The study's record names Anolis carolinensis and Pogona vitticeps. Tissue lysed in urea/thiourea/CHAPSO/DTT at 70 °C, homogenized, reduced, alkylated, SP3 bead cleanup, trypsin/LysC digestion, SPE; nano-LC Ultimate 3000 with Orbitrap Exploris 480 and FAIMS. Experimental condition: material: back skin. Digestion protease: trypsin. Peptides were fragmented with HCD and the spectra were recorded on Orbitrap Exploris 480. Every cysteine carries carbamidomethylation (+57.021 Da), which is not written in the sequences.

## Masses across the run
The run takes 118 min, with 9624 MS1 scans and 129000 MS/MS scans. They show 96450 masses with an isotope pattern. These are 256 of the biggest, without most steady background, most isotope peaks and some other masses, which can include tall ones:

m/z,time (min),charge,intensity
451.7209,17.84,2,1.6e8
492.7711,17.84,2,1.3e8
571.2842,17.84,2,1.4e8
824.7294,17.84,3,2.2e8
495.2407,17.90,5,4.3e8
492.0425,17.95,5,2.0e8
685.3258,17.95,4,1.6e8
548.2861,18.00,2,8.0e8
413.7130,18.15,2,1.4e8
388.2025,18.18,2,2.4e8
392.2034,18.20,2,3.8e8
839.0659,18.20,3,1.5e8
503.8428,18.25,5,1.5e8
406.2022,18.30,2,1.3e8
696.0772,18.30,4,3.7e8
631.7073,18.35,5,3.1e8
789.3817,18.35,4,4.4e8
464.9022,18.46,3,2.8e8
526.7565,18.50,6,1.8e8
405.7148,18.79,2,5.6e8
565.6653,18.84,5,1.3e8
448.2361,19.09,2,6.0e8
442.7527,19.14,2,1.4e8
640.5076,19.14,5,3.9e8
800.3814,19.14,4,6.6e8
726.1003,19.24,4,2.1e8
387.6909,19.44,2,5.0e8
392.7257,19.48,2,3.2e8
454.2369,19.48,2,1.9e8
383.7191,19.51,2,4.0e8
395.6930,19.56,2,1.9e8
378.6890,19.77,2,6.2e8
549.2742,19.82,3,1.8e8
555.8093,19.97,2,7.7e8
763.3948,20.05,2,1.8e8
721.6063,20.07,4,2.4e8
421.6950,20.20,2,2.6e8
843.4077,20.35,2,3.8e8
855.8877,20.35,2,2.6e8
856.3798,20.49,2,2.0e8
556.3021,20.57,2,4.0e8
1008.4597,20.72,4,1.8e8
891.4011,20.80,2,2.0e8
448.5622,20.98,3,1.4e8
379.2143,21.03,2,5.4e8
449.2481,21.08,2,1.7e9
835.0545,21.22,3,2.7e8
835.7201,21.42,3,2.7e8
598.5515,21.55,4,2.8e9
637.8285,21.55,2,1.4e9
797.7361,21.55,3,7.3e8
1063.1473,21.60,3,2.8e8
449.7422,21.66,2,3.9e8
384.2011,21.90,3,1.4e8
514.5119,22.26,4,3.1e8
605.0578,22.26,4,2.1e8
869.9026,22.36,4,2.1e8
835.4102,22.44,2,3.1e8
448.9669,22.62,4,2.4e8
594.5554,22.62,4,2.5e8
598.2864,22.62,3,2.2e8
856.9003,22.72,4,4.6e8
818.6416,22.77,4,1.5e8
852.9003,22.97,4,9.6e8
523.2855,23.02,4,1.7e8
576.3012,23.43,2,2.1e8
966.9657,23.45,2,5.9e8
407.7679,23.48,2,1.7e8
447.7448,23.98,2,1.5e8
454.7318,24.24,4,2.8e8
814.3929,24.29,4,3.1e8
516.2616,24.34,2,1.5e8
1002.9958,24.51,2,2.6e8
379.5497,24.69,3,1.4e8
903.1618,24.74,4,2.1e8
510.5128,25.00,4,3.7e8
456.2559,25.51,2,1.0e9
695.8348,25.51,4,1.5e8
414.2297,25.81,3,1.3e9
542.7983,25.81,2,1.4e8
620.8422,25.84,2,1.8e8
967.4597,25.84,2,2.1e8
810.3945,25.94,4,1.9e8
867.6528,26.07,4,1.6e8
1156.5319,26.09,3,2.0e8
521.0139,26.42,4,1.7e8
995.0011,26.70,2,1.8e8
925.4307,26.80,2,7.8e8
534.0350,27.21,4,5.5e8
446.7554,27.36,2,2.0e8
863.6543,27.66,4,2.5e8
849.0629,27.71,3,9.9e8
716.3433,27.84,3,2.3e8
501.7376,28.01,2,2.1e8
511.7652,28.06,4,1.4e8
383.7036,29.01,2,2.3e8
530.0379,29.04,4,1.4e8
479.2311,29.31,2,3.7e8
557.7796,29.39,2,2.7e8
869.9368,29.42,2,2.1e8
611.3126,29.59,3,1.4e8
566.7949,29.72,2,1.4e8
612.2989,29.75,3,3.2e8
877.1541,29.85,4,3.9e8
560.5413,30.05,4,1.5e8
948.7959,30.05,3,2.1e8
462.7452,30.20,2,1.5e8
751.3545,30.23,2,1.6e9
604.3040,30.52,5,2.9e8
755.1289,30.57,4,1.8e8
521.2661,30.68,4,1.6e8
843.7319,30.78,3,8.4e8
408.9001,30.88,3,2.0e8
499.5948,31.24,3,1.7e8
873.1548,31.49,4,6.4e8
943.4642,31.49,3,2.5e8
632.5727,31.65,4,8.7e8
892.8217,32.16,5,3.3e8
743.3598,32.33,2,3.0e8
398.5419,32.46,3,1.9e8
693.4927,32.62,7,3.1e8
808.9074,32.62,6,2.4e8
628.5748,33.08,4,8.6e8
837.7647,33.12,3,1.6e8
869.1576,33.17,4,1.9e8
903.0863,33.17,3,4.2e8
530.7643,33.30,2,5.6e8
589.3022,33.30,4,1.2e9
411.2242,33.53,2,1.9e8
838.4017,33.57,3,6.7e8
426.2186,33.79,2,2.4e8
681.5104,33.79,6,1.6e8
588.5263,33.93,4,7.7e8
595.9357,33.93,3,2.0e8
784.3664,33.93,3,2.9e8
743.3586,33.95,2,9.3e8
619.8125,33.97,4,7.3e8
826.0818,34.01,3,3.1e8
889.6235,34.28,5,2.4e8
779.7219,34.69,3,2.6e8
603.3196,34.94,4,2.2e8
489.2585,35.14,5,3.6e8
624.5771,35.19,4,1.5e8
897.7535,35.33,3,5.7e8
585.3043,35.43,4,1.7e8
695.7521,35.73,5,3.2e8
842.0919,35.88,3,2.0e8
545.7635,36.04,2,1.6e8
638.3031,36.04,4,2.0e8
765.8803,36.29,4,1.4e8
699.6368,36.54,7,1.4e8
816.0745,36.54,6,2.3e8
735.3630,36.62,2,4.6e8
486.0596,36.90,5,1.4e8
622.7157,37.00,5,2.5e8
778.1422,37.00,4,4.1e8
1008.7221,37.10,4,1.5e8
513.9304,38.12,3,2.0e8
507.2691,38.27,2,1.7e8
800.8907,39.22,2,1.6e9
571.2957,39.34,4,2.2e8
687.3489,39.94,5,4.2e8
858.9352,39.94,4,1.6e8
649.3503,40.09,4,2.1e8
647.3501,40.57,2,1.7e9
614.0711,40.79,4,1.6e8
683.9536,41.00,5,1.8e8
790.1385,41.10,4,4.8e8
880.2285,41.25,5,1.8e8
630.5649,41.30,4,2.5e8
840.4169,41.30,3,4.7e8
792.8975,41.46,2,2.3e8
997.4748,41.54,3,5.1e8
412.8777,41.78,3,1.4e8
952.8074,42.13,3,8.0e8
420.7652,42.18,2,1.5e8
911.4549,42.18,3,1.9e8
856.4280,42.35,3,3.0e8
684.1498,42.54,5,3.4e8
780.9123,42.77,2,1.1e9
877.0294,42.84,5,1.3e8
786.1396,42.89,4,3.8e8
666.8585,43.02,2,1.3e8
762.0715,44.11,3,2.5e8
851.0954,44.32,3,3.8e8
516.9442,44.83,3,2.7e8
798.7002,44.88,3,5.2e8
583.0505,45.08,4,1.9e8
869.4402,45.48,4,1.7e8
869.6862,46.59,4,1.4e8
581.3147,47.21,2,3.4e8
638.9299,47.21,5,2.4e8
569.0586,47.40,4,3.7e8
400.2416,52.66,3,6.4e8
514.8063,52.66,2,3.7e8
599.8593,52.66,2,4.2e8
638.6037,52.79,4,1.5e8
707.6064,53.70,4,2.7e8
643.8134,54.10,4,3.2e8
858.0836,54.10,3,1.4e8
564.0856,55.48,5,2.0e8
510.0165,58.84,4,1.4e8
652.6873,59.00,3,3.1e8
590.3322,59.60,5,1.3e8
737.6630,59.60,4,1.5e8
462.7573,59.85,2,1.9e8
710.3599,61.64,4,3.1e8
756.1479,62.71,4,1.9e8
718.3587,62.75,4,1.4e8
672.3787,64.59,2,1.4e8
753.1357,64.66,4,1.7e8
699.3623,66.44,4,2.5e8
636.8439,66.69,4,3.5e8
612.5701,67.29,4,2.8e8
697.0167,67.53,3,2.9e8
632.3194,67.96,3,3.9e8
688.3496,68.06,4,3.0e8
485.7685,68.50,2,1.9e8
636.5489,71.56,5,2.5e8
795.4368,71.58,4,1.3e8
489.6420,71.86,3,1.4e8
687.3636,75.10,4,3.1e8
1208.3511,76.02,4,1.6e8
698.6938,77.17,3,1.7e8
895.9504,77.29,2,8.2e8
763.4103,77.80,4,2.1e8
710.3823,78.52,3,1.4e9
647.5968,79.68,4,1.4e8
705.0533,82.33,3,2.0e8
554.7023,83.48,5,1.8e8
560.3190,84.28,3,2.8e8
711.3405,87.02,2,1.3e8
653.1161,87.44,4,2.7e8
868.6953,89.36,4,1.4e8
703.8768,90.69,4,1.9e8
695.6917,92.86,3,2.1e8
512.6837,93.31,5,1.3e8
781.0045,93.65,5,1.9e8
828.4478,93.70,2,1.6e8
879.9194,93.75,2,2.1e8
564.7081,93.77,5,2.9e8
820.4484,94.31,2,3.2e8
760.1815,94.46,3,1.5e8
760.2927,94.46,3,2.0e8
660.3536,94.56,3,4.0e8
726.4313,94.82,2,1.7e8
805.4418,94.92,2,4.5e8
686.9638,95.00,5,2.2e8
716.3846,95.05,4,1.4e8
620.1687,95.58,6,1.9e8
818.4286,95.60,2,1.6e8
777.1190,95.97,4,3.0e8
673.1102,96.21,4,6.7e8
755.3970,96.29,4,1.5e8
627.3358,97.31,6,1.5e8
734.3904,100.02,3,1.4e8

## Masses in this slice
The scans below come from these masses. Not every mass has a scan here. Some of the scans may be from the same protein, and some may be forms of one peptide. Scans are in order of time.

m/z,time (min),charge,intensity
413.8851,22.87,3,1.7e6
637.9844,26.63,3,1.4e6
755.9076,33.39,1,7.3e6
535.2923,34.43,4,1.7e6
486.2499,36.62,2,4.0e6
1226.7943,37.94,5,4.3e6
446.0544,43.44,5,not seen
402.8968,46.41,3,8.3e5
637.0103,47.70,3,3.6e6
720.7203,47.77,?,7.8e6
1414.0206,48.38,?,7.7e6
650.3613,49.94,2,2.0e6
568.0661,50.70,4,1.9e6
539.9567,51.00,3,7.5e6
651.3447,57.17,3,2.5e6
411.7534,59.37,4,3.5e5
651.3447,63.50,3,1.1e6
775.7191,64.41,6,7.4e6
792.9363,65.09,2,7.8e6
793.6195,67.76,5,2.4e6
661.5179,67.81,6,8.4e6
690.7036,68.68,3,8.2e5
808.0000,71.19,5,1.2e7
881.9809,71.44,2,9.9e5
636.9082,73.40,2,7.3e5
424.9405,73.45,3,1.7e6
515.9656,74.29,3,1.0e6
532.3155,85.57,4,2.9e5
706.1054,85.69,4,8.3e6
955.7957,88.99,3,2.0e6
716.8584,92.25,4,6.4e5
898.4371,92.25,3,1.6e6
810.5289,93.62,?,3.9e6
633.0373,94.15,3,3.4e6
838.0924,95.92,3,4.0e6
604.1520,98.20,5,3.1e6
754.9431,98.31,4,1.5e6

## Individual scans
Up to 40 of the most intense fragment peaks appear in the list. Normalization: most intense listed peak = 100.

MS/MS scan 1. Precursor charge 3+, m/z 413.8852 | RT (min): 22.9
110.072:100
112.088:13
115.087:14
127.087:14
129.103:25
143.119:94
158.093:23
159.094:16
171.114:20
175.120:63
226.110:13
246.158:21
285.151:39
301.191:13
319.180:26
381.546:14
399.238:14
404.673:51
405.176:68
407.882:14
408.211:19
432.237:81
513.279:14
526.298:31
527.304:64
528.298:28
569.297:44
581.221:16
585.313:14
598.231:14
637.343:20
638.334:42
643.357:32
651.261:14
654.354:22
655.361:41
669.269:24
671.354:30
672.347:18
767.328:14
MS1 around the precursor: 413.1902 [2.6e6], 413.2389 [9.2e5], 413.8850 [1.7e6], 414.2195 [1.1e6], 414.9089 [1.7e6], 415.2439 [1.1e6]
First choice: REINGTHWAR [99%]
Source protein: Titin (TTN, A0ABM5EUM0)
Annotated peaks: 110.072 imm. H | 112.088 imm. R-NH3 | 158.093 y1-NH3 | 159.094 imm. W | 175.120 y1 | 246.158 y2 | 285.151 y4(2+) | 399.238 b3 | 407.882 precursor-H2O(3+) | 408.211 precursor-NH3(3+) | 432.237 y3 | 513.279 b4 | 569.297 y4 | 643.357 a6 | 671.354 b6

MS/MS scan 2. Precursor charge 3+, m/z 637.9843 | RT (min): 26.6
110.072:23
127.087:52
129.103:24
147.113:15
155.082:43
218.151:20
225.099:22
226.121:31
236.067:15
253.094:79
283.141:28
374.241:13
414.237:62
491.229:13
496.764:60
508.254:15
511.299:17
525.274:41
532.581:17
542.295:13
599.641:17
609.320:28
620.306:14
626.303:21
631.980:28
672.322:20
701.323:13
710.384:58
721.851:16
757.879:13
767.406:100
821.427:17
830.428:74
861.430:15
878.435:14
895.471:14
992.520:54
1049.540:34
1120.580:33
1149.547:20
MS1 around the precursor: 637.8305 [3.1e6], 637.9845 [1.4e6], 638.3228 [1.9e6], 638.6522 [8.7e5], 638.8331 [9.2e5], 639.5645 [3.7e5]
First choice: DHGTYTIRVENDHGVAK [90%]
Source protein: Titin (TTN, A0ABM5EUM0)
Annotated peaks: 110.072 imm. H | 129.103 y1-H2O | 147.113 y1 | 218.151 y2 | 225.099 a2 | 253.094 b2 | 374.241 y4 | 511.299 y5 | 599.641 y16(3+) | 631.980 precursor-H2O(3+) | 701.323 b12(2+) | 821.427 y15-H2O(2+) | 830.428 y15(2+)
Likely also present: GPAGPQGPSGAPGPK, 2+, precursor 637.83. Ions: 155.082 b2 | 226.121 b3 | 283.141 b4 | 508.254 b6 | 710.384 y8 | 767.406 y9 | 895.471 y10 | 992.520 y11 | 1049.540 y12 | 1120.580 y13

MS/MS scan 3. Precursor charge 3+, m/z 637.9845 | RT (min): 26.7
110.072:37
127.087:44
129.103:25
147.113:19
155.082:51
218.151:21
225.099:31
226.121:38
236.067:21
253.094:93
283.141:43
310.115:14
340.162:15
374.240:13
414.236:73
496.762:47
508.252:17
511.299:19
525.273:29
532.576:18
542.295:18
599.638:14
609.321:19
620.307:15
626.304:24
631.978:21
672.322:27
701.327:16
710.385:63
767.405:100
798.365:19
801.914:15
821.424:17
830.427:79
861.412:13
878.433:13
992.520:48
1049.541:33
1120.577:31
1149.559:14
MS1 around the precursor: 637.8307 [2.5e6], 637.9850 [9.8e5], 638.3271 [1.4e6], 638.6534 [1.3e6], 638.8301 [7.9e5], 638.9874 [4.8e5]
The same precursor as scan 2 and at about the same time. Recurring here: that scan's b2, b12(2+), y1, y2, y4, y5, y15(2+) and y16(3+).
First choice: DHGTYTIRVENDHGVAK [90%]
Source protein: Titin (TTN, A0ABM5EUM0)
Annotated peaks: 110.072 imm. H | 129.103 y1-H2O | 147.113 y1 | 218.151 y2 | 225.099 a2 | 253.094 b2 | 310.115 b3 | 374.240 y4 | 511.299 y5 | 599.638 y16(3+) | 631.978 precursor-H2O(3+) | 701.327 b12(2+) | 798.365 b14(2+) | 801.914 y14(2+) | 821.424 y15-H2O(2+) | 830.427 y15(2+)
Likely also present: GPAGPQGPSGAPGPK, 2+, precursor 637.83. Ions: 155.082 b2 | 226.121 b3 | 283.141 b4 | 508.252 b6 | 710.385 y8 | 767.405 y9 | 992.520 y11 | 1049.541 y12 | 1120.577 y13

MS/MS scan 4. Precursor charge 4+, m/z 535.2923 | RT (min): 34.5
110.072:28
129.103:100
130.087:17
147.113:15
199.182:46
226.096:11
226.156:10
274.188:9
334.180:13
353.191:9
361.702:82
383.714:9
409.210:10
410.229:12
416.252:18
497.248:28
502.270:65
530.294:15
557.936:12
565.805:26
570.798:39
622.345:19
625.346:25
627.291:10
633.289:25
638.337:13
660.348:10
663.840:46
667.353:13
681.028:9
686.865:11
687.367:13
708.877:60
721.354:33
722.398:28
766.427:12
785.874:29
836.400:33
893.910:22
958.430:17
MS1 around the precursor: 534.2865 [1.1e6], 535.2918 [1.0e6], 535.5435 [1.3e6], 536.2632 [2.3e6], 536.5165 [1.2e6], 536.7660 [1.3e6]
First choice: PKQRPDPPVDLEVHNPTAK [99%]
Source protein: Titin (TTN, A0ABM5EUM0)
Annotated peaks: 110.072 imm. H | 129.103 y1-H2O | 130.087 y1-NH3 | 147.113 y1 | 226.156 b2 | 334.180 y6(2+) | 353.191 b6-NH3(2+) | 361.702 b6(2+) | 383.714 y7(2+) | 409.210 int DPPV | 410.229 b7(2+) | 416.252 y4 | 497.248 int QRPD | 530.294 y5 | 565.805 b10(2+) | 622.345 b11(2+) | 638.337 y17(3+) | 660.348 y12(2+) | 667.353 y6 | 681.028 y18(3+) | 686.865 b12(2+) | 687.367 b12(2+) isotope | 708.877 y13(2+) | 722.398 b6 | 766.427 y7

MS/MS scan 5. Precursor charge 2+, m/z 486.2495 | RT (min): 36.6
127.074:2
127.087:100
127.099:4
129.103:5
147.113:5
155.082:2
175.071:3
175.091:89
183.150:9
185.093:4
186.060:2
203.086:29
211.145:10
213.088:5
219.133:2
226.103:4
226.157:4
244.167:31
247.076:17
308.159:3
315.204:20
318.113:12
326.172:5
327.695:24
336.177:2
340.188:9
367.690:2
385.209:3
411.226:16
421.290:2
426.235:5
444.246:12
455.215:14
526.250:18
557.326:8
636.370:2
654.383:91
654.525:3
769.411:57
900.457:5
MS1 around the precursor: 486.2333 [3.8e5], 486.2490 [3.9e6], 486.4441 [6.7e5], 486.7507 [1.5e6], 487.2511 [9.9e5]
First choice: AMDPIEAPK [99%]
Source protein: Titin (TTN, A0ABM5EUM0)
Annotated peaks: 129.103 y1-H2O | 147.113 y1 | 175.091 a2 | 183.150 int PI-CO | 185.093 int DP-CO | 203.086 b2 | 211.145 int PI | 213.088 int DP | 226.157 y2-H2O | 244.167 y2 | 247.076 int MD | 315.204 y3 | 318.113 b3 | 326.172 int DPI | 327.695 y6(2+) | 340.188 int PIE | 385.209 y7(2+) | 411.226 int PIEA | 426.235 y4-H2O | 444.246 y4 | 455.215 int DPIE | 557.326 y5 | 636.370 y6-H2O | 654.383 y6 | 769.411 y7 | 900.457 y8

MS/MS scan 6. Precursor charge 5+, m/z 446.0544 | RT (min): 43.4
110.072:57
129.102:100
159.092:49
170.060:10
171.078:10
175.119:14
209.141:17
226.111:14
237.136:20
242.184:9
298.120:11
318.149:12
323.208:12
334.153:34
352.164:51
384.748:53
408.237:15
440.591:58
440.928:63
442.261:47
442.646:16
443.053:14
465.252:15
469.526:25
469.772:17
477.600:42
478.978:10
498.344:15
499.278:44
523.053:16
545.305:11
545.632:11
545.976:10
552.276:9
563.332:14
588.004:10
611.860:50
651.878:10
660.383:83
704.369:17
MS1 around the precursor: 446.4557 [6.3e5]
First choice: HVDLKWQPPKNDGGRPILR [99%]
Source protein: Titin (TTN, A0ABM5EUM0)
Annotated peaks: 110.072 imm. H | 159.092 imm. W | 175.119 y1 | 209.141 a2 | 237.136 b2 | 323.208 int PPK | 334.153 b3-H2O | 352.164 b3 | 384.748 y7(2+) | 408.237 y11(3+) | 440.591 y12(3+) | 440.928 y12(3+) isotope | 442.261 y8(2+) | 442.646 precursor-NH3(5+) | 465.252 b4 | 498.344 y4 | 499.278 y9(2+) | 545.305 y14(3+) | 563.332 y10(2+) | 588.004 y15(3+) | 611.860 y11(2+) | 651.878 y12-NH3(2+) | 660.383 y12(2+)

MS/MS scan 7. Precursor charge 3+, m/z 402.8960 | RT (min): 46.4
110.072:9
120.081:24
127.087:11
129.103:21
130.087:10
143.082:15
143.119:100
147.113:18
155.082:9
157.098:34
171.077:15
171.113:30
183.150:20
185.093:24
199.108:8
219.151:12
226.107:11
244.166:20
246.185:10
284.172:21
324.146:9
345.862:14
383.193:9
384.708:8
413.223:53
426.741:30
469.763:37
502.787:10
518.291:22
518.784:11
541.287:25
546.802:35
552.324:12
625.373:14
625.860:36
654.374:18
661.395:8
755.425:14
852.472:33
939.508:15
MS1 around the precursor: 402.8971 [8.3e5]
First choice: AVPSPTIAWHK [99%]
Source protein: Titin (TTN, A0ABM5EUM0)
Annotated peaks: 110.072 imm. H | 129.103 y1-H2O | 130.087 y1-NH3 | 143.119 a2 | 147.113 y1 | 157.098 int PS-CO | 171.113 b2 | 185.093 int PS | 199.108 int PT | 284.172 y2 | 324.146 int WH | 383.193 int PSPT | 426.741 y7(2+) | 518.784 y9(2+) | 541.287 y4 | 654.374 y5 | 755.425 y6 | 852.472 y7 | 939.508 y8

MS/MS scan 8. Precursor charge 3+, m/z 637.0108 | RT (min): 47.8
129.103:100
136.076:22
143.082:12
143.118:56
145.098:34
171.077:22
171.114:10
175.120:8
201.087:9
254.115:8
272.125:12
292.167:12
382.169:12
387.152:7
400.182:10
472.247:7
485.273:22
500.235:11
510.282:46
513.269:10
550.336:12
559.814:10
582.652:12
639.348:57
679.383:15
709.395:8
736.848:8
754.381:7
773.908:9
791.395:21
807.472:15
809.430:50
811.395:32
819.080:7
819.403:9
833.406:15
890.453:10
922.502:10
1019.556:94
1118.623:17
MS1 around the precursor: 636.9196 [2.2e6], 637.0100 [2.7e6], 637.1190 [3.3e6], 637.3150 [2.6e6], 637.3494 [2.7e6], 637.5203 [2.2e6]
First choice: YKAEEGIVPDKEYVLR [99%]
Source protein: Titin (TTN, A0ABM5EUM0)
Annotated peaks: 136.076 imm. Y | 143.118 int GI-CO | 171.114 int GI | 175.120 y1 | 201.087 int AE | 292.167 b2 | 387.152 int AEEG | 510.282 y8(2+) | 550.336 y4 | 559.814 y9(2+) | 582.652 y15(3+) | 679.383 y5 | 709.395 y12(2+) | 773.908 y13(2+) | 791.395 b7 | 807.472 y6 | 809.430 y14(2+) | 890.453 b8 | 922.502 y7 | 1019.556 y8 | 1118.623 y9

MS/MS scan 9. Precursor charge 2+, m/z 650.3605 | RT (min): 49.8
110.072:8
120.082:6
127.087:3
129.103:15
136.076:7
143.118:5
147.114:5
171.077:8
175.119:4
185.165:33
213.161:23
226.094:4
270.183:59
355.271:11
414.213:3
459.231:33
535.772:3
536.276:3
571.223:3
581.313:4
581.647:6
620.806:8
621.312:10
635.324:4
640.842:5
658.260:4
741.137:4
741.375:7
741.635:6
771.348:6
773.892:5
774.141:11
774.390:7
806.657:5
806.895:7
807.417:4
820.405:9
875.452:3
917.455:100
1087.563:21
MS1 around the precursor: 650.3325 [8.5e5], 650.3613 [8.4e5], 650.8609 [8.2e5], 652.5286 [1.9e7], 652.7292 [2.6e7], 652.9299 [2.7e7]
First choice: VIGLPGQCQSIK [99%]
Source protein: Titin (TTN, A0ABM5EUM0)
Annotated peaks: 129.103 y1-H2O | 147.114 y1 | 185.165 a2 | 213.161 b2 | 270.183 b3 | 459.231 y8(2+) | 535.772 y10-NH3(2+) | 536.276 y10-NH3(2+) isotope | 635.324 y5 | 807.417 b8-H2O | 820.405 y7 | 917.455 y8 | 1087.563 y10

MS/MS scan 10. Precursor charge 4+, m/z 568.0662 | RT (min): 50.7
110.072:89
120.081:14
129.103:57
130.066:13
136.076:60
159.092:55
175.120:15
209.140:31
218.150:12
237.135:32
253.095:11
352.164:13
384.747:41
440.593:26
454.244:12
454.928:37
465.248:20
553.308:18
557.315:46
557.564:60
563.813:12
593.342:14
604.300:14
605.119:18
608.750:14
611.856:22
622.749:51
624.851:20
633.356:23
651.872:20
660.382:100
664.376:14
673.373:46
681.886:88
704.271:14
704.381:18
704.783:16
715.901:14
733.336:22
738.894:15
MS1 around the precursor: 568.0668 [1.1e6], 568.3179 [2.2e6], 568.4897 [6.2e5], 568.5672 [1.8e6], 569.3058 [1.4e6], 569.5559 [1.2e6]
First choice: HVDLKWQPPK(+43.01)NDGGRPILR [35%]
Source protein: Titin (TTN, A0ABM5EUM0), if the peptide is right
Annotated peaks: 110.072 imm. H | 159.092 imm. W | 175.120 y1 | 209.140 a2 | 237.135 b2 | 352.164 b3 | 384.747 y7(2+) | 454.244 b7(2+) | 454.928 y12(3+) | 465.248 b4 | 563.813 precursor-NH3(4+) | 593.342 b5 | 624.851 y11-NH3(2+) | 633.356 y11(2+) | 673.373 y12-NH3(2+) | 681.886 y12(2+)

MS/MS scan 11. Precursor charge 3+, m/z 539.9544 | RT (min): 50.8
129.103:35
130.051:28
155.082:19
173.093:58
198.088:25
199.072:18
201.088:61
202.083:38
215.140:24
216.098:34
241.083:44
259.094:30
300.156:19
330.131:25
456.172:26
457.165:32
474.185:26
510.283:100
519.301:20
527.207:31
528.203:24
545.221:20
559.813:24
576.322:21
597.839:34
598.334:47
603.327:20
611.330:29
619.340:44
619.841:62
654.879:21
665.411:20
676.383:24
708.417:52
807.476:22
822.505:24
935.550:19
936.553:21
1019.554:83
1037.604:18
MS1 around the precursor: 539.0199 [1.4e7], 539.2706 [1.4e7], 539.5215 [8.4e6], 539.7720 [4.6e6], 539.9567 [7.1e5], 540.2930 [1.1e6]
Relative to scan 8, this peptide measures about 291.17 Da lighter. The peaks in common include scan 8's y6, y8, y8(2+) and y9(2+).
First choice: AEEGIVPDKEYVLR [90%]
Source protein: Titin (TTN, A0ABM5EUM0)
Annotated peaks: 173.093 a2 | 201.088 b2 | 300.156 int EGI | 330.131 b3 | 510.283 y8(2+) | 559.813 y9(2+) | 807.476 y6 | 1019.554 y8

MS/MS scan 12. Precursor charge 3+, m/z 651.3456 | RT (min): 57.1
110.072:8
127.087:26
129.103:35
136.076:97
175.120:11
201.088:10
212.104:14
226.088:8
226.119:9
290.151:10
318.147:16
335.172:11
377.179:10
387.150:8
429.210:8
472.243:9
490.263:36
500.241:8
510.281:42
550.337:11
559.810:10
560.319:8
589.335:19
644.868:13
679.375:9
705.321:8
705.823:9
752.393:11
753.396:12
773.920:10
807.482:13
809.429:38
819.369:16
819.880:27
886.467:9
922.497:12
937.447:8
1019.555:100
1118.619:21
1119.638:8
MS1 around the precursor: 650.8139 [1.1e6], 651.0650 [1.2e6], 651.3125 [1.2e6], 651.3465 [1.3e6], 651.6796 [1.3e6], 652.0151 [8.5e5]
Relative to scan 8, the neutral mass is about 43.00 Da heavier. Shared peaks include that scan's y6, y7, y8, y8(2+), y9, y9(2+), y13(2+) and y14(2+). Moved by the same mass: that scan's b2 to 335.172.
First choice: YK(+43.01)AEEGIVPDKEYVLR [85%]
Source protein: Titin (TTN, A0ABM5EUM0)
Annotated peaks: 136.076 imm. Y | 175.120 y1 | 201.088 int AE | 318.147 b2-NH3 | 335.172 b2 | 387.150 int AEEG | 510.281 y8(2+) | 550.337 y4 | 559.810 y9(2+) | 644.868 y11(2+) | 679.375 y5 | 773.920 y13(2+) | 807.482 y6 | 809.429 y14(2+) | 886.467 y15-NH3(2+) | 922.497 y7 | 1019.555 y8 | 1118.619 y9

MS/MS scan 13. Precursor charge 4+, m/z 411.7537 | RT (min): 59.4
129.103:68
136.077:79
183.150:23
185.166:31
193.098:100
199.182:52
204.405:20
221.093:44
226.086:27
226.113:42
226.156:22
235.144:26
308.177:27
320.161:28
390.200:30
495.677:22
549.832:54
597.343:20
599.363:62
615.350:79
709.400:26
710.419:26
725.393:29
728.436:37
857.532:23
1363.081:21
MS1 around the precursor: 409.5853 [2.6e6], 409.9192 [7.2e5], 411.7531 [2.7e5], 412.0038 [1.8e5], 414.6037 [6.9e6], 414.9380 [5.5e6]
First choice: ILGYVLEKLPKGGEK [90%]
Source protein: Titin (TTN, A0ABM5EUM0)
Annotated peaks: 129.103 y1-H2O | 136.077 imm. Y | 193.098 int GY-CO | 199.182 a2 | 221.093 int GY | 226.156 int PK | 308.177 y6(2+) | 320.161 int GYV | 390.200 y4 | 549.832 y10(2+) | 597.343 y6-H2O | 599.363 y11(2+) | 615.350 y6 | 709.400 y13(2+) | 710.419 y7-H2O | 728.436 y7

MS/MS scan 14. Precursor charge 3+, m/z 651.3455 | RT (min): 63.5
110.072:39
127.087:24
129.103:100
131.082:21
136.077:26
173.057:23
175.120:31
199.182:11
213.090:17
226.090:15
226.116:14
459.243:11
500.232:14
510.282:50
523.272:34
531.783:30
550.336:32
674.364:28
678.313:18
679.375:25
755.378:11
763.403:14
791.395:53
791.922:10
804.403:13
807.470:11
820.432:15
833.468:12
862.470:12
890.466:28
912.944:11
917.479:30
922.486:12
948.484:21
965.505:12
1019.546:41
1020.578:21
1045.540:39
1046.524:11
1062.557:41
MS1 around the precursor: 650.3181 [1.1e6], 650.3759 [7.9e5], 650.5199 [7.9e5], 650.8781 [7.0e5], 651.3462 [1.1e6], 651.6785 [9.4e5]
First choice: YKAEEGIVPDK(+43.01)EYVLR [40%]
Source protein: Titin (TTN, A0ABM5EUM0), if the peptide is right
Annotated peaks: 136.077 imm. Y | 175.120 y1 | 523.272 y8-NH3(2+) | 531.783 y8(2+) | 550.336 y4 | 678.313 b6 | 679.375 y5 | 763.403 a7 | 791.395 b7 | 862.470 a8 | 890.466 b8 | 948.484 y7-NH3 | 965.505 y7 | 1045.540 y8-NH3 | 1062.557 y8

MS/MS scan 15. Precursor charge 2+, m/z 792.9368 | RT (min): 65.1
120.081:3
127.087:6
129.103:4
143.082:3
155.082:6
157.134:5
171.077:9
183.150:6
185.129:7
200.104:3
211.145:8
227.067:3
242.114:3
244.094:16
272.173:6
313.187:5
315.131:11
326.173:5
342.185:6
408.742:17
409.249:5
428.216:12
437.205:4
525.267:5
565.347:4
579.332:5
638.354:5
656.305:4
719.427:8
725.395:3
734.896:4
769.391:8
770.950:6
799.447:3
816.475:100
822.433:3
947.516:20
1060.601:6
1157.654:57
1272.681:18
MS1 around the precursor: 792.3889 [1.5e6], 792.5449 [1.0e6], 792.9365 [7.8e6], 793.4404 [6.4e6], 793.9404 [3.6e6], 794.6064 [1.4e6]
First choice: IAQDPIMPPGPPVPR [99%]
Source protein: Titin (TTN, A0ABM5EUM0)
Annotated peaks: 127.087 int PG-CO | 155.082 int PG | 157.134 a2 | 183.150 int PI-CO | 185.129 b2 | 200.104 int AQ | 211.145 int PI | 244.094 int QD | 272.173 y2 | 313.187 b3 | 315.131 int AQD | 326.173 int DPI | 342.185 int PIM | 408.742 y8(2+) | 428.216 b4 | 525.267 b5 | 565.347 y5 | 579.332 y11(2+) | 638.354 b6 | 719.427 y7 | 769.391 b7 | 799.447 y8-NH3 | 816.475 y8 | 947.516 y9 | 1060.601 y10 | 1157.654 y11 | 1272.681 y12

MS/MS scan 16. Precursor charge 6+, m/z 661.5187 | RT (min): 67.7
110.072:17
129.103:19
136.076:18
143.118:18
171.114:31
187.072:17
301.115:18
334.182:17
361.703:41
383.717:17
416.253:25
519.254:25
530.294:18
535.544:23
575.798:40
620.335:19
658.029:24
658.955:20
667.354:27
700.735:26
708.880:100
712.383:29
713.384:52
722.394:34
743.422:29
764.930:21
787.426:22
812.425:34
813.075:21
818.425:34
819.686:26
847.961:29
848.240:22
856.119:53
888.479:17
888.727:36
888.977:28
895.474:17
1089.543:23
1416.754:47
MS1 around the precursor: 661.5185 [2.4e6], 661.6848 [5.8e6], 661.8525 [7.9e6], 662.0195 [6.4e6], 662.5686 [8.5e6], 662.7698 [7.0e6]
Relative to scan 4, the neutral mass is about 1825.93 Da heavier. Recurring here: that scan's y4, y5, y6, y6(2+), y7(2+) and y13(2+).
First choice: IGGGEYLELRNPVIAEDPKQRPDPPVDLEVHNPTAK [90%]
Source protein: Titin (TTN, A0ABM5EUM0)
Annotated peaks: 110.072 imm. H | 129.103 y1-H2O | 136.076 imm. Y | 143.118 a2 | 171.114 b2 | 187.072 int GE | 301.115 int GGGE | 334.182 y6(2+) | 383.717 y7(2+) | 416.253 y4 | 530.294 y5 | 667.354 y6 | 708.880 y13(2+) | 713.384 y19(3+) | 722.394 int PKQRPD | 818.425 y22(3+) | 856.119 y23(3+) | 895.474 y8 | 1416.754 y13

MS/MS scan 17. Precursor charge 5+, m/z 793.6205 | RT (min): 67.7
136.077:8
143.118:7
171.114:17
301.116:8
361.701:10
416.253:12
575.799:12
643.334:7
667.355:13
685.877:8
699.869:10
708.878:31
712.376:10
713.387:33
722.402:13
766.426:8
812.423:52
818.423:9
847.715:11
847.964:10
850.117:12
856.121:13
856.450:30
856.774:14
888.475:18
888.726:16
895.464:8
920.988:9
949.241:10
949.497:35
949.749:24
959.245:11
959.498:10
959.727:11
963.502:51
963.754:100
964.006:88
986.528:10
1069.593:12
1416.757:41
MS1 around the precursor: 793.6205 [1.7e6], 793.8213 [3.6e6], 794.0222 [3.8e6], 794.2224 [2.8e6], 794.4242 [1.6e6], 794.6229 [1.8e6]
Same neutral mass as scan 16, at another charge and at about the same time. Recurring here: that scan's y4, y6, y8, y13, y13(2+), y19(3+), y22(3+) and y23(3+).
First choice: IGGGEYLELRNPVIAEDPKQRPDPPVDLEVHNPTAK [90%]
Source protein: Titin (TTN, A0ABM5EUM0)
Annotated peaks: 136.077 imm. Y | 143.118 a2 | 171.114 b2 | 301.116 int GGGE | 416.253 y4 | 667.355 y6 | 699.869 b13(2+) | 708.878 y13(2+) | 713.387 y19(3+) | 722.402 int PKQRPD | 766.426 y7 | 818.423 y22(3+) | 850.117 b23(3+) | 856.121 y23(3+) | 856.450 b16(2+) | 895.464 y8 | 959.498 y26(3+) | 1069.593 y19(2+) | 1416.757 y13

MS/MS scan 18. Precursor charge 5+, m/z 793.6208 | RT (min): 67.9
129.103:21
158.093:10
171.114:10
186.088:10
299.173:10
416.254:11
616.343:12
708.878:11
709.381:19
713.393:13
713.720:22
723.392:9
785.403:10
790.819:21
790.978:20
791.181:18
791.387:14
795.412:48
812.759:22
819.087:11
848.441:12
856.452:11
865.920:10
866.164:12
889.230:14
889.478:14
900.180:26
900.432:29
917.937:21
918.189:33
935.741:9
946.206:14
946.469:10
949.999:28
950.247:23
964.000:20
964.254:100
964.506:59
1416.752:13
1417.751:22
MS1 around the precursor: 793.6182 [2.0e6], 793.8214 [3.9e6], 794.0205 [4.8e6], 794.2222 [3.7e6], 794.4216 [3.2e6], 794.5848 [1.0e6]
Same neutral mass as scan 16, at another charge and at about the same time. Recurring here: that scan's b2, y4, y13, y13(2+) and y19(3+).
First choice: IGGGEYLELRNPVIAEDPKQRPDPPVDLEVHNPTAK [60%]
Source protein: Titin (TTN, A0ABM5EUM0), if the peptide is right
Annotated peaks: 129.103 y1-H2O | 171.114 b2 | 416.254 y4 | 708.878 y13(2+) | 709.381 y13(2+) isotope | 713.393 y19(3+) | 856.452 b16(2+) | 1416.752 y13 | 1417.751 y13 isotope

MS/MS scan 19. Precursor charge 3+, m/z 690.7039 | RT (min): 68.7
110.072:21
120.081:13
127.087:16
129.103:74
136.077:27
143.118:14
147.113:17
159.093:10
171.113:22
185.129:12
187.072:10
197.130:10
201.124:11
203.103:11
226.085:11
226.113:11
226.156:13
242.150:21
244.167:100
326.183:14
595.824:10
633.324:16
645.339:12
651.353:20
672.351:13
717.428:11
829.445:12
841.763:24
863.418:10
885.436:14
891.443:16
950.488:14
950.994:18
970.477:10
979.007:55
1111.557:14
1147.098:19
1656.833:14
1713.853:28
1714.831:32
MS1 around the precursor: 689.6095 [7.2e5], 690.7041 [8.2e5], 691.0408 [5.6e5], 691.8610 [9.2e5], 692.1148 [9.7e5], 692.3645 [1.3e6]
First choice: IGGGEYLELRNPVIAEDPK [90%]
Source protein: Titin (TTN, A0ABM5EUM0)
Annotated peaks: 129.103 y1-H2O | 136.077 imm. Y | 143.118 a2 | 147.113 y1 | 171.113 b2 | 226.156 y2-H2O | 244.167 y2 | 672.351 y6 | 950.488 y17(2+) | 950.994 y17(2+) isotope | 979.007 y18(2+)

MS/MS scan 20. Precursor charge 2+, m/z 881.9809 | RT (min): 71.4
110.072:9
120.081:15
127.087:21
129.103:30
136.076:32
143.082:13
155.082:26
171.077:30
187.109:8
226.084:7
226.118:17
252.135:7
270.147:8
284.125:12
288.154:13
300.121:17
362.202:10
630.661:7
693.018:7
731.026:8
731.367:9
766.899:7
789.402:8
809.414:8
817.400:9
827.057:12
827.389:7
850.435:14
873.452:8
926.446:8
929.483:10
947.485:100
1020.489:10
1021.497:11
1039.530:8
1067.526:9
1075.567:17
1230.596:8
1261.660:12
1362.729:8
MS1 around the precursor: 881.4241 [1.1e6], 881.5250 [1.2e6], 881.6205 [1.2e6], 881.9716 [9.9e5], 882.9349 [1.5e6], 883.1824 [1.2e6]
First choice: SVTLTWKPPLYDGGTK [99%]
Source protein: Titin (TTN, A0ABM5EUM0)
Annotated peaks: 129.103 y1-H2O | 136.076 imm. Y | 187.109 b2 | 270.147 b3-H2O | 288.154 b3 | 362.202 y4 | 850.435 y8 | 873.452 precursor-NH3(2+) | 929.483 y9-H2O | 947.485 y9 | 1075.567 y10 | 1261.660 y11 | 1362.729 y12

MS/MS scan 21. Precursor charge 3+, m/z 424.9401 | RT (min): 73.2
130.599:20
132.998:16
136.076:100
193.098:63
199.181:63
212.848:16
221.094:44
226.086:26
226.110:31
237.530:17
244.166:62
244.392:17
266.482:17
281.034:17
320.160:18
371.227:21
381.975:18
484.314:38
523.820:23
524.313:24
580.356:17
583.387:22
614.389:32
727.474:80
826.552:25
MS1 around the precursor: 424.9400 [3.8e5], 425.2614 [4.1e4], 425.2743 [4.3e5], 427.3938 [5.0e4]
First choice: ILGYVLEKLPK [99%]
Source protein: Titin (TTN, A0ABM5EUM0)
Annotated peaks: 136.076 imm. Y | 193.098 int GY-CO | 199.181 a2 | 221.094 int GY | 244.166 y2 | 320.160 int GYV | 371.227 int LEK | 484.314 int LEKL | 523.820 y9(2+) | 580.356 y10(2+) | 614.389 y5 | 727.474 y6 | 826.552 y7

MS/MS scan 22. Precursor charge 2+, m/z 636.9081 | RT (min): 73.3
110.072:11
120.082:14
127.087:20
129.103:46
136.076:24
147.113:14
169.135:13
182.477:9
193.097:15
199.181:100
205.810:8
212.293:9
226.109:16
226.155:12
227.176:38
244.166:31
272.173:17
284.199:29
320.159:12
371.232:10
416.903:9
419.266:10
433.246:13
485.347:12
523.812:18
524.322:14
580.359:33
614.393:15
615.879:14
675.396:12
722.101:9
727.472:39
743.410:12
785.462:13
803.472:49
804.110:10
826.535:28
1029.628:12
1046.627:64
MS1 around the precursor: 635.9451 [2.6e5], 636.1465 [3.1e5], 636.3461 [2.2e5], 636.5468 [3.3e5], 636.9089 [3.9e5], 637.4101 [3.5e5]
Same neutral mass as scan 21, at another charge and at about the same time. Recurring here: that scan's y2, y5, y6, y7, y9(2+) and y10(2+).
First choice: ILGYVLEKLPK [90%]
Source protein: Titin (TTN, A0ABM5EUM0)
Annotated peaks: 129.103 y1-H2O | 136.076 imm. Y | 147.113 y1 | 199.181 a2 | 226.155 y2-H2O | 227.176 b2 | 244.166 y2 | 284.199 b3 | 320.159 int GYV | 371.232 int LEK | 433.246 int LGYV | 485.347 y4 | 523.812 y9(2+) | 580.359 y10(2+) | 614.393 y5 | 727.472 y6 | 826.535 y7 | 1029.628 b9 | 1046.627 y9

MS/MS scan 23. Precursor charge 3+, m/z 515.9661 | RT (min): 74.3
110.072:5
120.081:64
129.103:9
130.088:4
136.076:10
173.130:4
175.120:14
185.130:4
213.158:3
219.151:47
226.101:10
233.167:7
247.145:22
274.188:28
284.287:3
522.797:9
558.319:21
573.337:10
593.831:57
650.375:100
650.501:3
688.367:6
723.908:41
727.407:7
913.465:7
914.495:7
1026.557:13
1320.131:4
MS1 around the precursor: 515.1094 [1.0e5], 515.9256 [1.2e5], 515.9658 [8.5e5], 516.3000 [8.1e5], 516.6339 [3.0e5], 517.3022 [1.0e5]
First choice: VFLAASLRDGLEVR [99%]
Source protein: Titin (TTN, A0ABM5EUM0)
Annotated peaks: 120.081 imm. F | 175.120 y1 | 185.130 int LA | 219.151 a2 | 247.145 b2 | 274.188 y2 | 522.797 y9(2+) | 558.319 y10(2+) | 573.337 y5 | 593.831 y11(2+) | 650.375 y12(2+) | 688.367 y6 | 723.908 y13(2+)

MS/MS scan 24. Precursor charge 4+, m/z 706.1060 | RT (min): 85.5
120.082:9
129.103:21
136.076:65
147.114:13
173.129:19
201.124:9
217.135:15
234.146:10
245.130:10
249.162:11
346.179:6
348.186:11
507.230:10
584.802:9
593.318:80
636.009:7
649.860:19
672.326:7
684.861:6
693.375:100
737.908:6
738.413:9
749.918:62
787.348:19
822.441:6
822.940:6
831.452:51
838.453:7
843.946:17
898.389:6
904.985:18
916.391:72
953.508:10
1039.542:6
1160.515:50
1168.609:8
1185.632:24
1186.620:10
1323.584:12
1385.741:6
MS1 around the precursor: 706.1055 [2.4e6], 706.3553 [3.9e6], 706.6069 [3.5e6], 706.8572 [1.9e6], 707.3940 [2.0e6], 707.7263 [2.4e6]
First choice: KGEVEEDEPFYLSLPERLNIDNSK [99%]
Source protein: Titin (TTN, A0ABM5EUM0)
Annotated peaks: 120.082 imm. F | 129.103 y1-H2O | 136.076 imm. Y | 147.114 y1 | 173.129 int LS-CO | 201.124 int LS | 217.135 int PF-CO | 234.146 y2 | 245.130 int PF | 348.186 y3 | 507.230 b9(2+) | 584.802 y10-NH3(2+) | 593.318 y10(2+) | 636.009 y16(3+) | 649.860 y11(2+) | 672.326 b6 | 684.861 y12-NH3(2+) | 693.375 y12(2+) | 749.918 y13(2+) | 787.348 b7 | 822.441 y14-H2O(2+) | 822.940 y14-NH3(2+) | 831.452 y14(2+) | 898.389 b8-H2O | 904.985 y15(2+) | 916.391 b8 | 953.508 y16(2+) | 1160.515 b10 | 1168.609 y10-NH3 | 1185.632 y10 | 1323.584 b11 | 1385.741 y12

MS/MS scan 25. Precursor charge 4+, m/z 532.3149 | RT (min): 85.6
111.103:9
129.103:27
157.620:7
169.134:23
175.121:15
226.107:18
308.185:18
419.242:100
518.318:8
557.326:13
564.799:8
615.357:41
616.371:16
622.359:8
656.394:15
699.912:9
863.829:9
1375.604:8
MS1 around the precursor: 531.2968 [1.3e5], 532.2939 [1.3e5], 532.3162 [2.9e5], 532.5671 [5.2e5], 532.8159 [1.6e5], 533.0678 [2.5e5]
First choice: TKDLVVVEGEKLSIPVPFR [90%]
Source protein: Titin (TTN, A0ABM5EUM0)
Annotated peaks: 175.121 y1 | 308.185 y5(2+) | 419.242 y3 | 518.318 y4 | 557.326 b5 | 615.357 y5 | 656.394 b6

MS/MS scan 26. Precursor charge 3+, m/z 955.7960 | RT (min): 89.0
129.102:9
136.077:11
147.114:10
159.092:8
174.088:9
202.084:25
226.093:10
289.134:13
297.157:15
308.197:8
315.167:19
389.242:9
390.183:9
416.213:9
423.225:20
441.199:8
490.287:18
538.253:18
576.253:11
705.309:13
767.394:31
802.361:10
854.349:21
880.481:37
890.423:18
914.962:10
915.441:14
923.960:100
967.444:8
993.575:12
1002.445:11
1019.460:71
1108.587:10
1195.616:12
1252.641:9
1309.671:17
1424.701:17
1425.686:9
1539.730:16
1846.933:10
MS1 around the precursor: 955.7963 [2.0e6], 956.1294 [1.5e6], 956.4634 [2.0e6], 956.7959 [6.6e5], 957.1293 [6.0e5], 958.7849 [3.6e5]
First choice: NSITCKWEPPLDDGGSDILNYTLEK [99%]
Source protein: Titin (TTN, A0ABM5EUM0)
Annotated peaks: 129.102 y1-H2O | 136.077 imm. Y | 147.114 y1 | 159.092 imm. W | 174.088 a2 | 202.084 b2 | 289.134 int CK | 297.157 b3-H2O | 308.197 int PPL | 315.167 b3 | 389.242 y3 | 390.183 int TCK | 416.213 b4 | 423.225 int PPLD | 441.199 int PLDD | 490.287 y4 | 538.253 int PPLDD | 576.253 b5 | 767.394 y6 | 880.481 y7 | 890.423 b7 | 914.962 y17-H2O(2+) | 915.441 y17-NH3(2+) | 923.960 y17(2+) | 993.575 y8 | 1002.445 b8-NH3 | 1019.460 b8 | 1108.587 y9 | 1195.616 y10 | 1252.641 y11 | 1309.671 y12 | 1424.701 y13 | 1539.730 y14 | 1846.933 y17

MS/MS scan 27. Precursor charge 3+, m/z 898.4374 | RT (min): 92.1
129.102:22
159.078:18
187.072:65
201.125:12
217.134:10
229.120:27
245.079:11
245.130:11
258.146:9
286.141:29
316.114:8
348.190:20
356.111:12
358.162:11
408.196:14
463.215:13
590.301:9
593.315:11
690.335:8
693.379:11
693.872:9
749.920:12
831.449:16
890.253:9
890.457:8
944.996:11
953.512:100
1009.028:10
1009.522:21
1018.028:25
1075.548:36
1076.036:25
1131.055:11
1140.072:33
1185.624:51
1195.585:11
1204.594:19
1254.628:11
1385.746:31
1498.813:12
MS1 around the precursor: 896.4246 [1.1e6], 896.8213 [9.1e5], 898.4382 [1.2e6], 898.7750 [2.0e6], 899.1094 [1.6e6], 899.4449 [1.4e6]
Relative to scan 24, this peptide measures about 128.10 Da lighter. Shared peaks include that scan's y3, y10, y10(2+), y12, y12(2+), y13(2+), y14(2+) and y16(2+).
First choice: GEVEEDEPFYLSLPERLNIDNSK [99%]
Source protein: Titin (TTN, A0ABM5EUM0)
Annotated peaks: 129.102 y1-H2O | 159.078 a2 | 187.072 b2 | 201.125 int LS | 217.134 int PF-CO | 229.120 int EV | 245.079 int ED | 245.130 int PF | 258.146 a3 | 286.141 b3 | 348.190 y3 | 358.162 int EVE | 408.196 int PFY | 463.215 y4 | 593.315 y10(2+) | 690.335 y6 | 693.379 y12(2+) | 749.920 y13(2+) | 831.449 y14(2+) | 944.996 y16-NH3(2+) | 953.512 y16(2+) | 1009.028 y17-H2O(2+) | 1009.522 y17-NH3(2+) | 1018.028 y17(2+) | 1075.548 y18(2+) | 1131.055 y19-H2O(2+) | 1140.072 y19(2+) | 1185.624 y10 | 1195.585 y20-H2O(2+) | 1204.594 y20(2+) | 1385.746 y12 | 1498.813 y13

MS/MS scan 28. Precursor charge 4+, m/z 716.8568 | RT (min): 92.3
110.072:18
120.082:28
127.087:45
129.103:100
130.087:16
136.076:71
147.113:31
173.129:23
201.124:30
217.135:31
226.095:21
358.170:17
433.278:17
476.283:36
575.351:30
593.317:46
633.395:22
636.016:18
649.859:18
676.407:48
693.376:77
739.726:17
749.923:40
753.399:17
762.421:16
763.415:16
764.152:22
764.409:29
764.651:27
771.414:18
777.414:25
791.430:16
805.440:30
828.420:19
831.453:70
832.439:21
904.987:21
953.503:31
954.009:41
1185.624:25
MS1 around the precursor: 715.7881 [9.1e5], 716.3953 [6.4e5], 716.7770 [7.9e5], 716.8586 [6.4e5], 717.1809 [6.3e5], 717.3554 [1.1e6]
First choice: K(+43.01)GEVEEDEPFYLSLPERLNIDNSK [40%]
Source protein: Titin (TTN, A0ABM5EUM0), if the peptide is right
Annotated peaks: 120.082 imm. F | 129.103 y1-H2O | 130.087 y1-NH3 | 136.076 imm. Y | 147.113 y1 | 173.129 int LS-CO | 201.124 int LS | 358.170 b3 | 593.317 y10(2+) | 636.016 y16(3+) | 649.859 y11(2+) | 693.376 y12(2+) | 749.923 y13(2+) | 831.453 y14(2+) | 904.987 y15(2+) | 953.503 y16(2+) | 954.009 y16(2+) isotope | 1185.624 y10

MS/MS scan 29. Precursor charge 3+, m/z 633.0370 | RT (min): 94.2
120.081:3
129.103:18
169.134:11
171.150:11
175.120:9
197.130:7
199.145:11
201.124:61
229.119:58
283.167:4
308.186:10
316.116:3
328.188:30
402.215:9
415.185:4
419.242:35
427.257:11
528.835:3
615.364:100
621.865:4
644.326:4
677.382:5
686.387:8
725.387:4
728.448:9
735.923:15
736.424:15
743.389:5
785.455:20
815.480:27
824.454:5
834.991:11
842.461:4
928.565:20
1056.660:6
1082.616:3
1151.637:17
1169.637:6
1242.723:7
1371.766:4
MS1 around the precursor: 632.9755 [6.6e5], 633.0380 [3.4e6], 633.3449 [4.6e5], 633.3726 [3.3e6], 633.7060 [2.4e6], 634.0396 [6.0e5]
Against scan 25, the neutral mass is about 229.14 Da lighter. Shared peaks include that scan's y1, y3, y5 and y5(2+). Moved by the same mass: scan 25's b5 to 328.188 (b3 here), b6 to 427.257 (b4 here).
First choice: DLVVVEGEKLSIPVPFR [99%]
Source protein: Titin (TTN, A0ABM5EUM0)
Annotated peaks: 120.081 imm. F | 169.134 int PV-CO | 171.150 int VV-CO | 175.120 y1 | 197.130 int PV | 199.145 int VV | 201.124 a2 | 229.119 b2 | 308.186 y5(2+) | 316.116 int EGE | 328.188 b3 | 402.215 y3-NH3 | 415.185 int VEGE | 419.242 y3 | 427.257 b4 | 528.835 y9(2+) | 615.364 y5 | 621.865 y11(2+) | 677.382 y12-H2O(2+) | 686.387 y12(2+) | 728.448 y6 | 735.923 y13(2+) | 736.424 y13(2+) isotope | 785.455 y14(2+) | 815.480 y7 | 834.991 y15(2+) | 928.565 y8 | 1056.660 y9 | 1082.616 b10 | 1151.637 b11-H2O | 1169.637 b11 | 1242.723 y11 | 1371.766 y12

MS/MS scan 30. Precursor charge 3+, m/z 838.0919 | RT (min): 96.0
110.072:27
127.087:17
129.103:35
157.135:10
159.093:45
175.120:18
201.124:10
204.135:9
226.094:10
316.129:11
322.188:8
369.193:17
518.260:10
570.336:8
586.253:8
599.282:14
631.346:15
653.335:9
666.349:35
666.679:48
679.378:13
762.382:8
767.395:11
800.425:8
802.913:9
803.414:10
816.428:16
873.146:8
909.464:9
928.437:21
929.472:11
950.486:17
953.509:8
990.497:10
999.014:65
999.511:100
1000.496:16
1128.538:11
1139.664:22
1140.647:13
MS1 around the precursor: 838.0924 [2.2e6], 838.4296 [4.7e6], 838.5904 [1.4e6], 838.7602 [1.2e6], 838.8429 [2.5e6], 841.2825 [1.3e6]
First choice: VTWEPPEFDGNTPILHYVLER [90%]
Source protein: Titin (TTN, A0ABM5EUM0)
Annotated peaks: 110.072 imm. H | 159.093 imm. W | 175.120 y1 | 201.124 b2 | 369.193 b3-H2O | 570.336 y9(2+) | 586.253 int PPEFD | 679.378 y5 | 950.486 y16(2+) | 990.497 y17-NH3(2+) | 999.014 y17(2+) | 999.511 y17(2+) isotope | 1139.664 y9

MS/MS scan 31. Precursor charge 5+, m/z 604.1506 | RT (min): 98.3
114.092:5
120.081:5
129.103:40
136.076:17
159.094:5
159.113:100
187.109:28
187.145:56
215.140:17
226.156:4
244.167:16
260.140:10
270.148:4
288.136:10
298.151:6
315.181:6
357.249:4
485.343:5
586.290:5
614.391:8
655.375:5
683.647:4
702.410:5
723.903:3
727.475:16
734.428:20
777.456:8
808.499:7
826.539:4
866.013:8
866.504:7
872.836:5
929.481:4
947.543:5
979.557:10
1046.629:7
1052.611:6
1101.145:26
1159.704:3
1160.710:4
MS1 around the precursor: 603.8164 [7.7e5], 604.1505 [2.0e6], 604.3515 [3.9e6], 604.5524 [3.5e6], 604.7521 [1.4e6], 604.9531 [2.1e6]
Against scan 22, this peptide measures about 1743.91 Da heavier. Shared peaks include scan 22's y2, y4, y5, y6, y7 and y9.
First choice: SVTLTWKPPLYDGGTKILGYVLEKLPK [99%]
Source protein: Titin (TTN, A0ABM5EUM0)
Annotated peaks: 129.103 y1-H2O | 136.076 imm. Y | 159.094 imm. W | 159.113 a2 | 187.109 b2 | 187.145 int TL-CO | 215.140 int TL | 226.156 y2-H2O | 244.167 y2 | 260.140 int TW-CO | 270.148 b3-H2O | 288.136 int TW | 315.181 int WK | 357.249 y3 | 485.343 y4 | 586.290 int PPLYD | 614.391 y5 | 727.475 y6 | 734.428 y20(3+) | 808.499 y15(2+) | 826.539 y7 | 866.013 y16(2+) | 872.836 y23(3+) | 947.543 y17(2+) | 1046.629 y9 | 1052.611 y19(2+) | 1101.145 y20(2+) | 1159.704 y10 | 1160.710 y10 isotope

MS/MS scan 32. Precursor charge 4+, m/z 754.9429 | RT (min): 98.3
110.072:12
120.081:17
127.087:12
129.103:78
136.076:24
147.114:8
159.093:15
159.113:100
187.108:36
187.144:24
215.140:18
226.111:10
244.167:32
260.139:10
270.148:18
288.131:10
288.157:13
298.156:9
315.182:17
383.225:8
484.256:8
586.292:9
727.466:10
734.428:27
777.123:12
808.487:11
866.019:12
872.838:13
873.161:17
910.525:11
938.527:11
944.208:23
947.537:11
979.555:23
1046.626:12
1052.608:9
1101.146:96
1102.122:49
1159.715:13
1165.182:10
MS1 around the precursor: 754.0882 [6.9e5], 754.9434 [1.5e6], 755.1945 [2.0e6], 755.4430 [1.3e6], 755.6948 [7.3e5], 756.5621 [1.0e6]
The same neutral mass as scan 31, at another charge and at about the same time. Recurring here: that scan's y10, y15(2+), y16(2+), y17(2+), y19(2+), y20(2+), y20(3+) and y23(3+).
First choice: SVTLTWKPPLYDGGTKILGYVLEKLPK [90%]
Source protein: Titin (TTN, A0ABM5EUM0)
Annotated peaks: 129.103 y1-H2O | 136.076 imm. Y | 147.114 y1 | 159.093 imm. W | 159.113 a2 | 187.108 b2 | 187.144 int TL-CO | 215.140 int TL | 244.167 y2 | 270.148 b3-H2O | 288.157 b3 | 315.182 int WK | 383.225 b4-H2O | 586.292 int PPLYD | 727.466 y6 | 734.428 y20(3+) | 777.123 y21(3+) | 808.487 y15(2+) | 866.019 y16(2+) | 872.838 y23(3+) | 910.525 y24(3+) | 938.527 y17-H2O(2+) | 944.208 y25(3+) | 947.537 y17(2+) | 1046.626 y9 | 1052.608 y19(2+) | 1101.146 y20(2+) | 1159.715 y10 | 1165.182 y21(2+)

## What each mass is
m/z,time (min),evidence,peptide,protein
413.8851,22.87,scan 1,REINGTHWAR,TTN
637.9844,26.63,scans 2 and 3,DHGTYTIRVENDHGVAK,TTN
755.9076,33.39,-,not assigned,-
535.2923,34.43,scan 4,PKQRPDPPVDLEVHNPTAK,TTN
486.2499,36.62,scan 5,AMDPIEAPK,TTN
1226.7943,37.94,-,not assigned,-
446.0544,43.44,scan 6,HVDLKWQPPKNDGGRPILR,TTN
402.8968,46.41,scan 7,AVPSPTIAWHK,TTN
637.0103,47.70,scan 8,YKAEEGIVPDKEYVLR,TTN
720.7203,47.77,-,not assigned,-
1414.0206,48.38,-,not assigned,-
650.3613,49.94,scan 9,VIGLPGQCQSIK,TTN
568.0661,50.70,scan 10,HVDLKWQPPK(+43.01)NDGGRPILR (only a guess),"TTN, if the peptide is right"
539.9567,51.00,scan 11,AEEGIVPDKEYVLR,TTN
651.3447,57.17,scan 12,YK(+43.01)AEEGIVPDKEYVLR,TTN
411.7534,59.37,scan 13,ILGYVLEKLPKGGEK,TTN
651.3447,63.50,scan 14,YKAEEGIVPDK(+43.01)EYVLR (only a guess),"TTN, if the peptide is right"
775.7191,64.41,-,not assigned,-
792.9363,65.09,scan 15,IAQDPIMPPGPPVPR,TTN
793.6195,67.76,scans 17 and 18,IGGGEYLELRNPVIAEDPKQRPDPPVDLEVHNPTAK,TTN
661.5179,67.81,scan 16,IGGGEYLELRNPVIAEDPKQRPDPPVDLEVHNPTAK,TTN
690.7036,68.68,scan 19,IGGGEYLELRNPVIAEDPK,TTN
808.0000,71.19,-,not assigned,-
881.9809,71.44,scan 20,SVTLTWKPPLYDGGTK,TTN
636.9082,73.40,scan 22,ILGYVLEKLPK,TTN
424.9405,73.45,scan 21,ILGYVLEKLPK,TTN
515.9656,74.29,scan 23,VFLAASLRDGLEVR,TTN
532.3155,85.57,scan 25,TKDLVVVEGEKLSIPVPFR,TTN
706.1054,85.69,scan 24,KGEVEEDEPFYLSLPERLNIDNSK,TTN
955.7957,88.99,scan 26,NSITCKWEPPLDDGGSDILNYTLEK,TTN
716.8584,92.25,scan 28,K(+43.01)GEVEEDEPFYLSLPERLNIDNSK (only a guess),"TTN, if the peptide is right"
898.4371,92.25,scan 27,GEVEEDEPFYLSLPERLNIDNSK,TTN
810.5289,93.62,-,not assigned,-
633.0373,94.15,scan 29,DLVVVEGEKLSIPVPFR,TTN
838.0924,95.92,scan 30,VTWEPPEFDGNTPILHYVLER,TTN
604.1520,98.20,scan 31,SVTLTWKPPLYDGGTKILGYVLEKLPK,TTN
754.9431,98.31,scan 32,SVTLTWKPPLYDGGTKILGYVLEKLPK,TTN

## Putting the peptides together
- Scans 1, 2, 3, 4, 5, 6, 7, 8, 9, 11, 12, 13, 15, 16, 17, 19, 20, 21, 22, 23, 24, 25, 26, 27, 29, 30, 31 and 32: 23 peptides of Titin (TTN, A0ABM5EUM0). These scans cover residues 16271-16289, 16416-16431, 16465-16494, 16548-16559, 16570-16590, 16631-16697, 16746-16768, 16813-16836, 16851-16867, 16892-16916, 17017-17026 and 17071-17085 of its 35318 residues. Scans 10, 14, 18 and 28 may belong here too.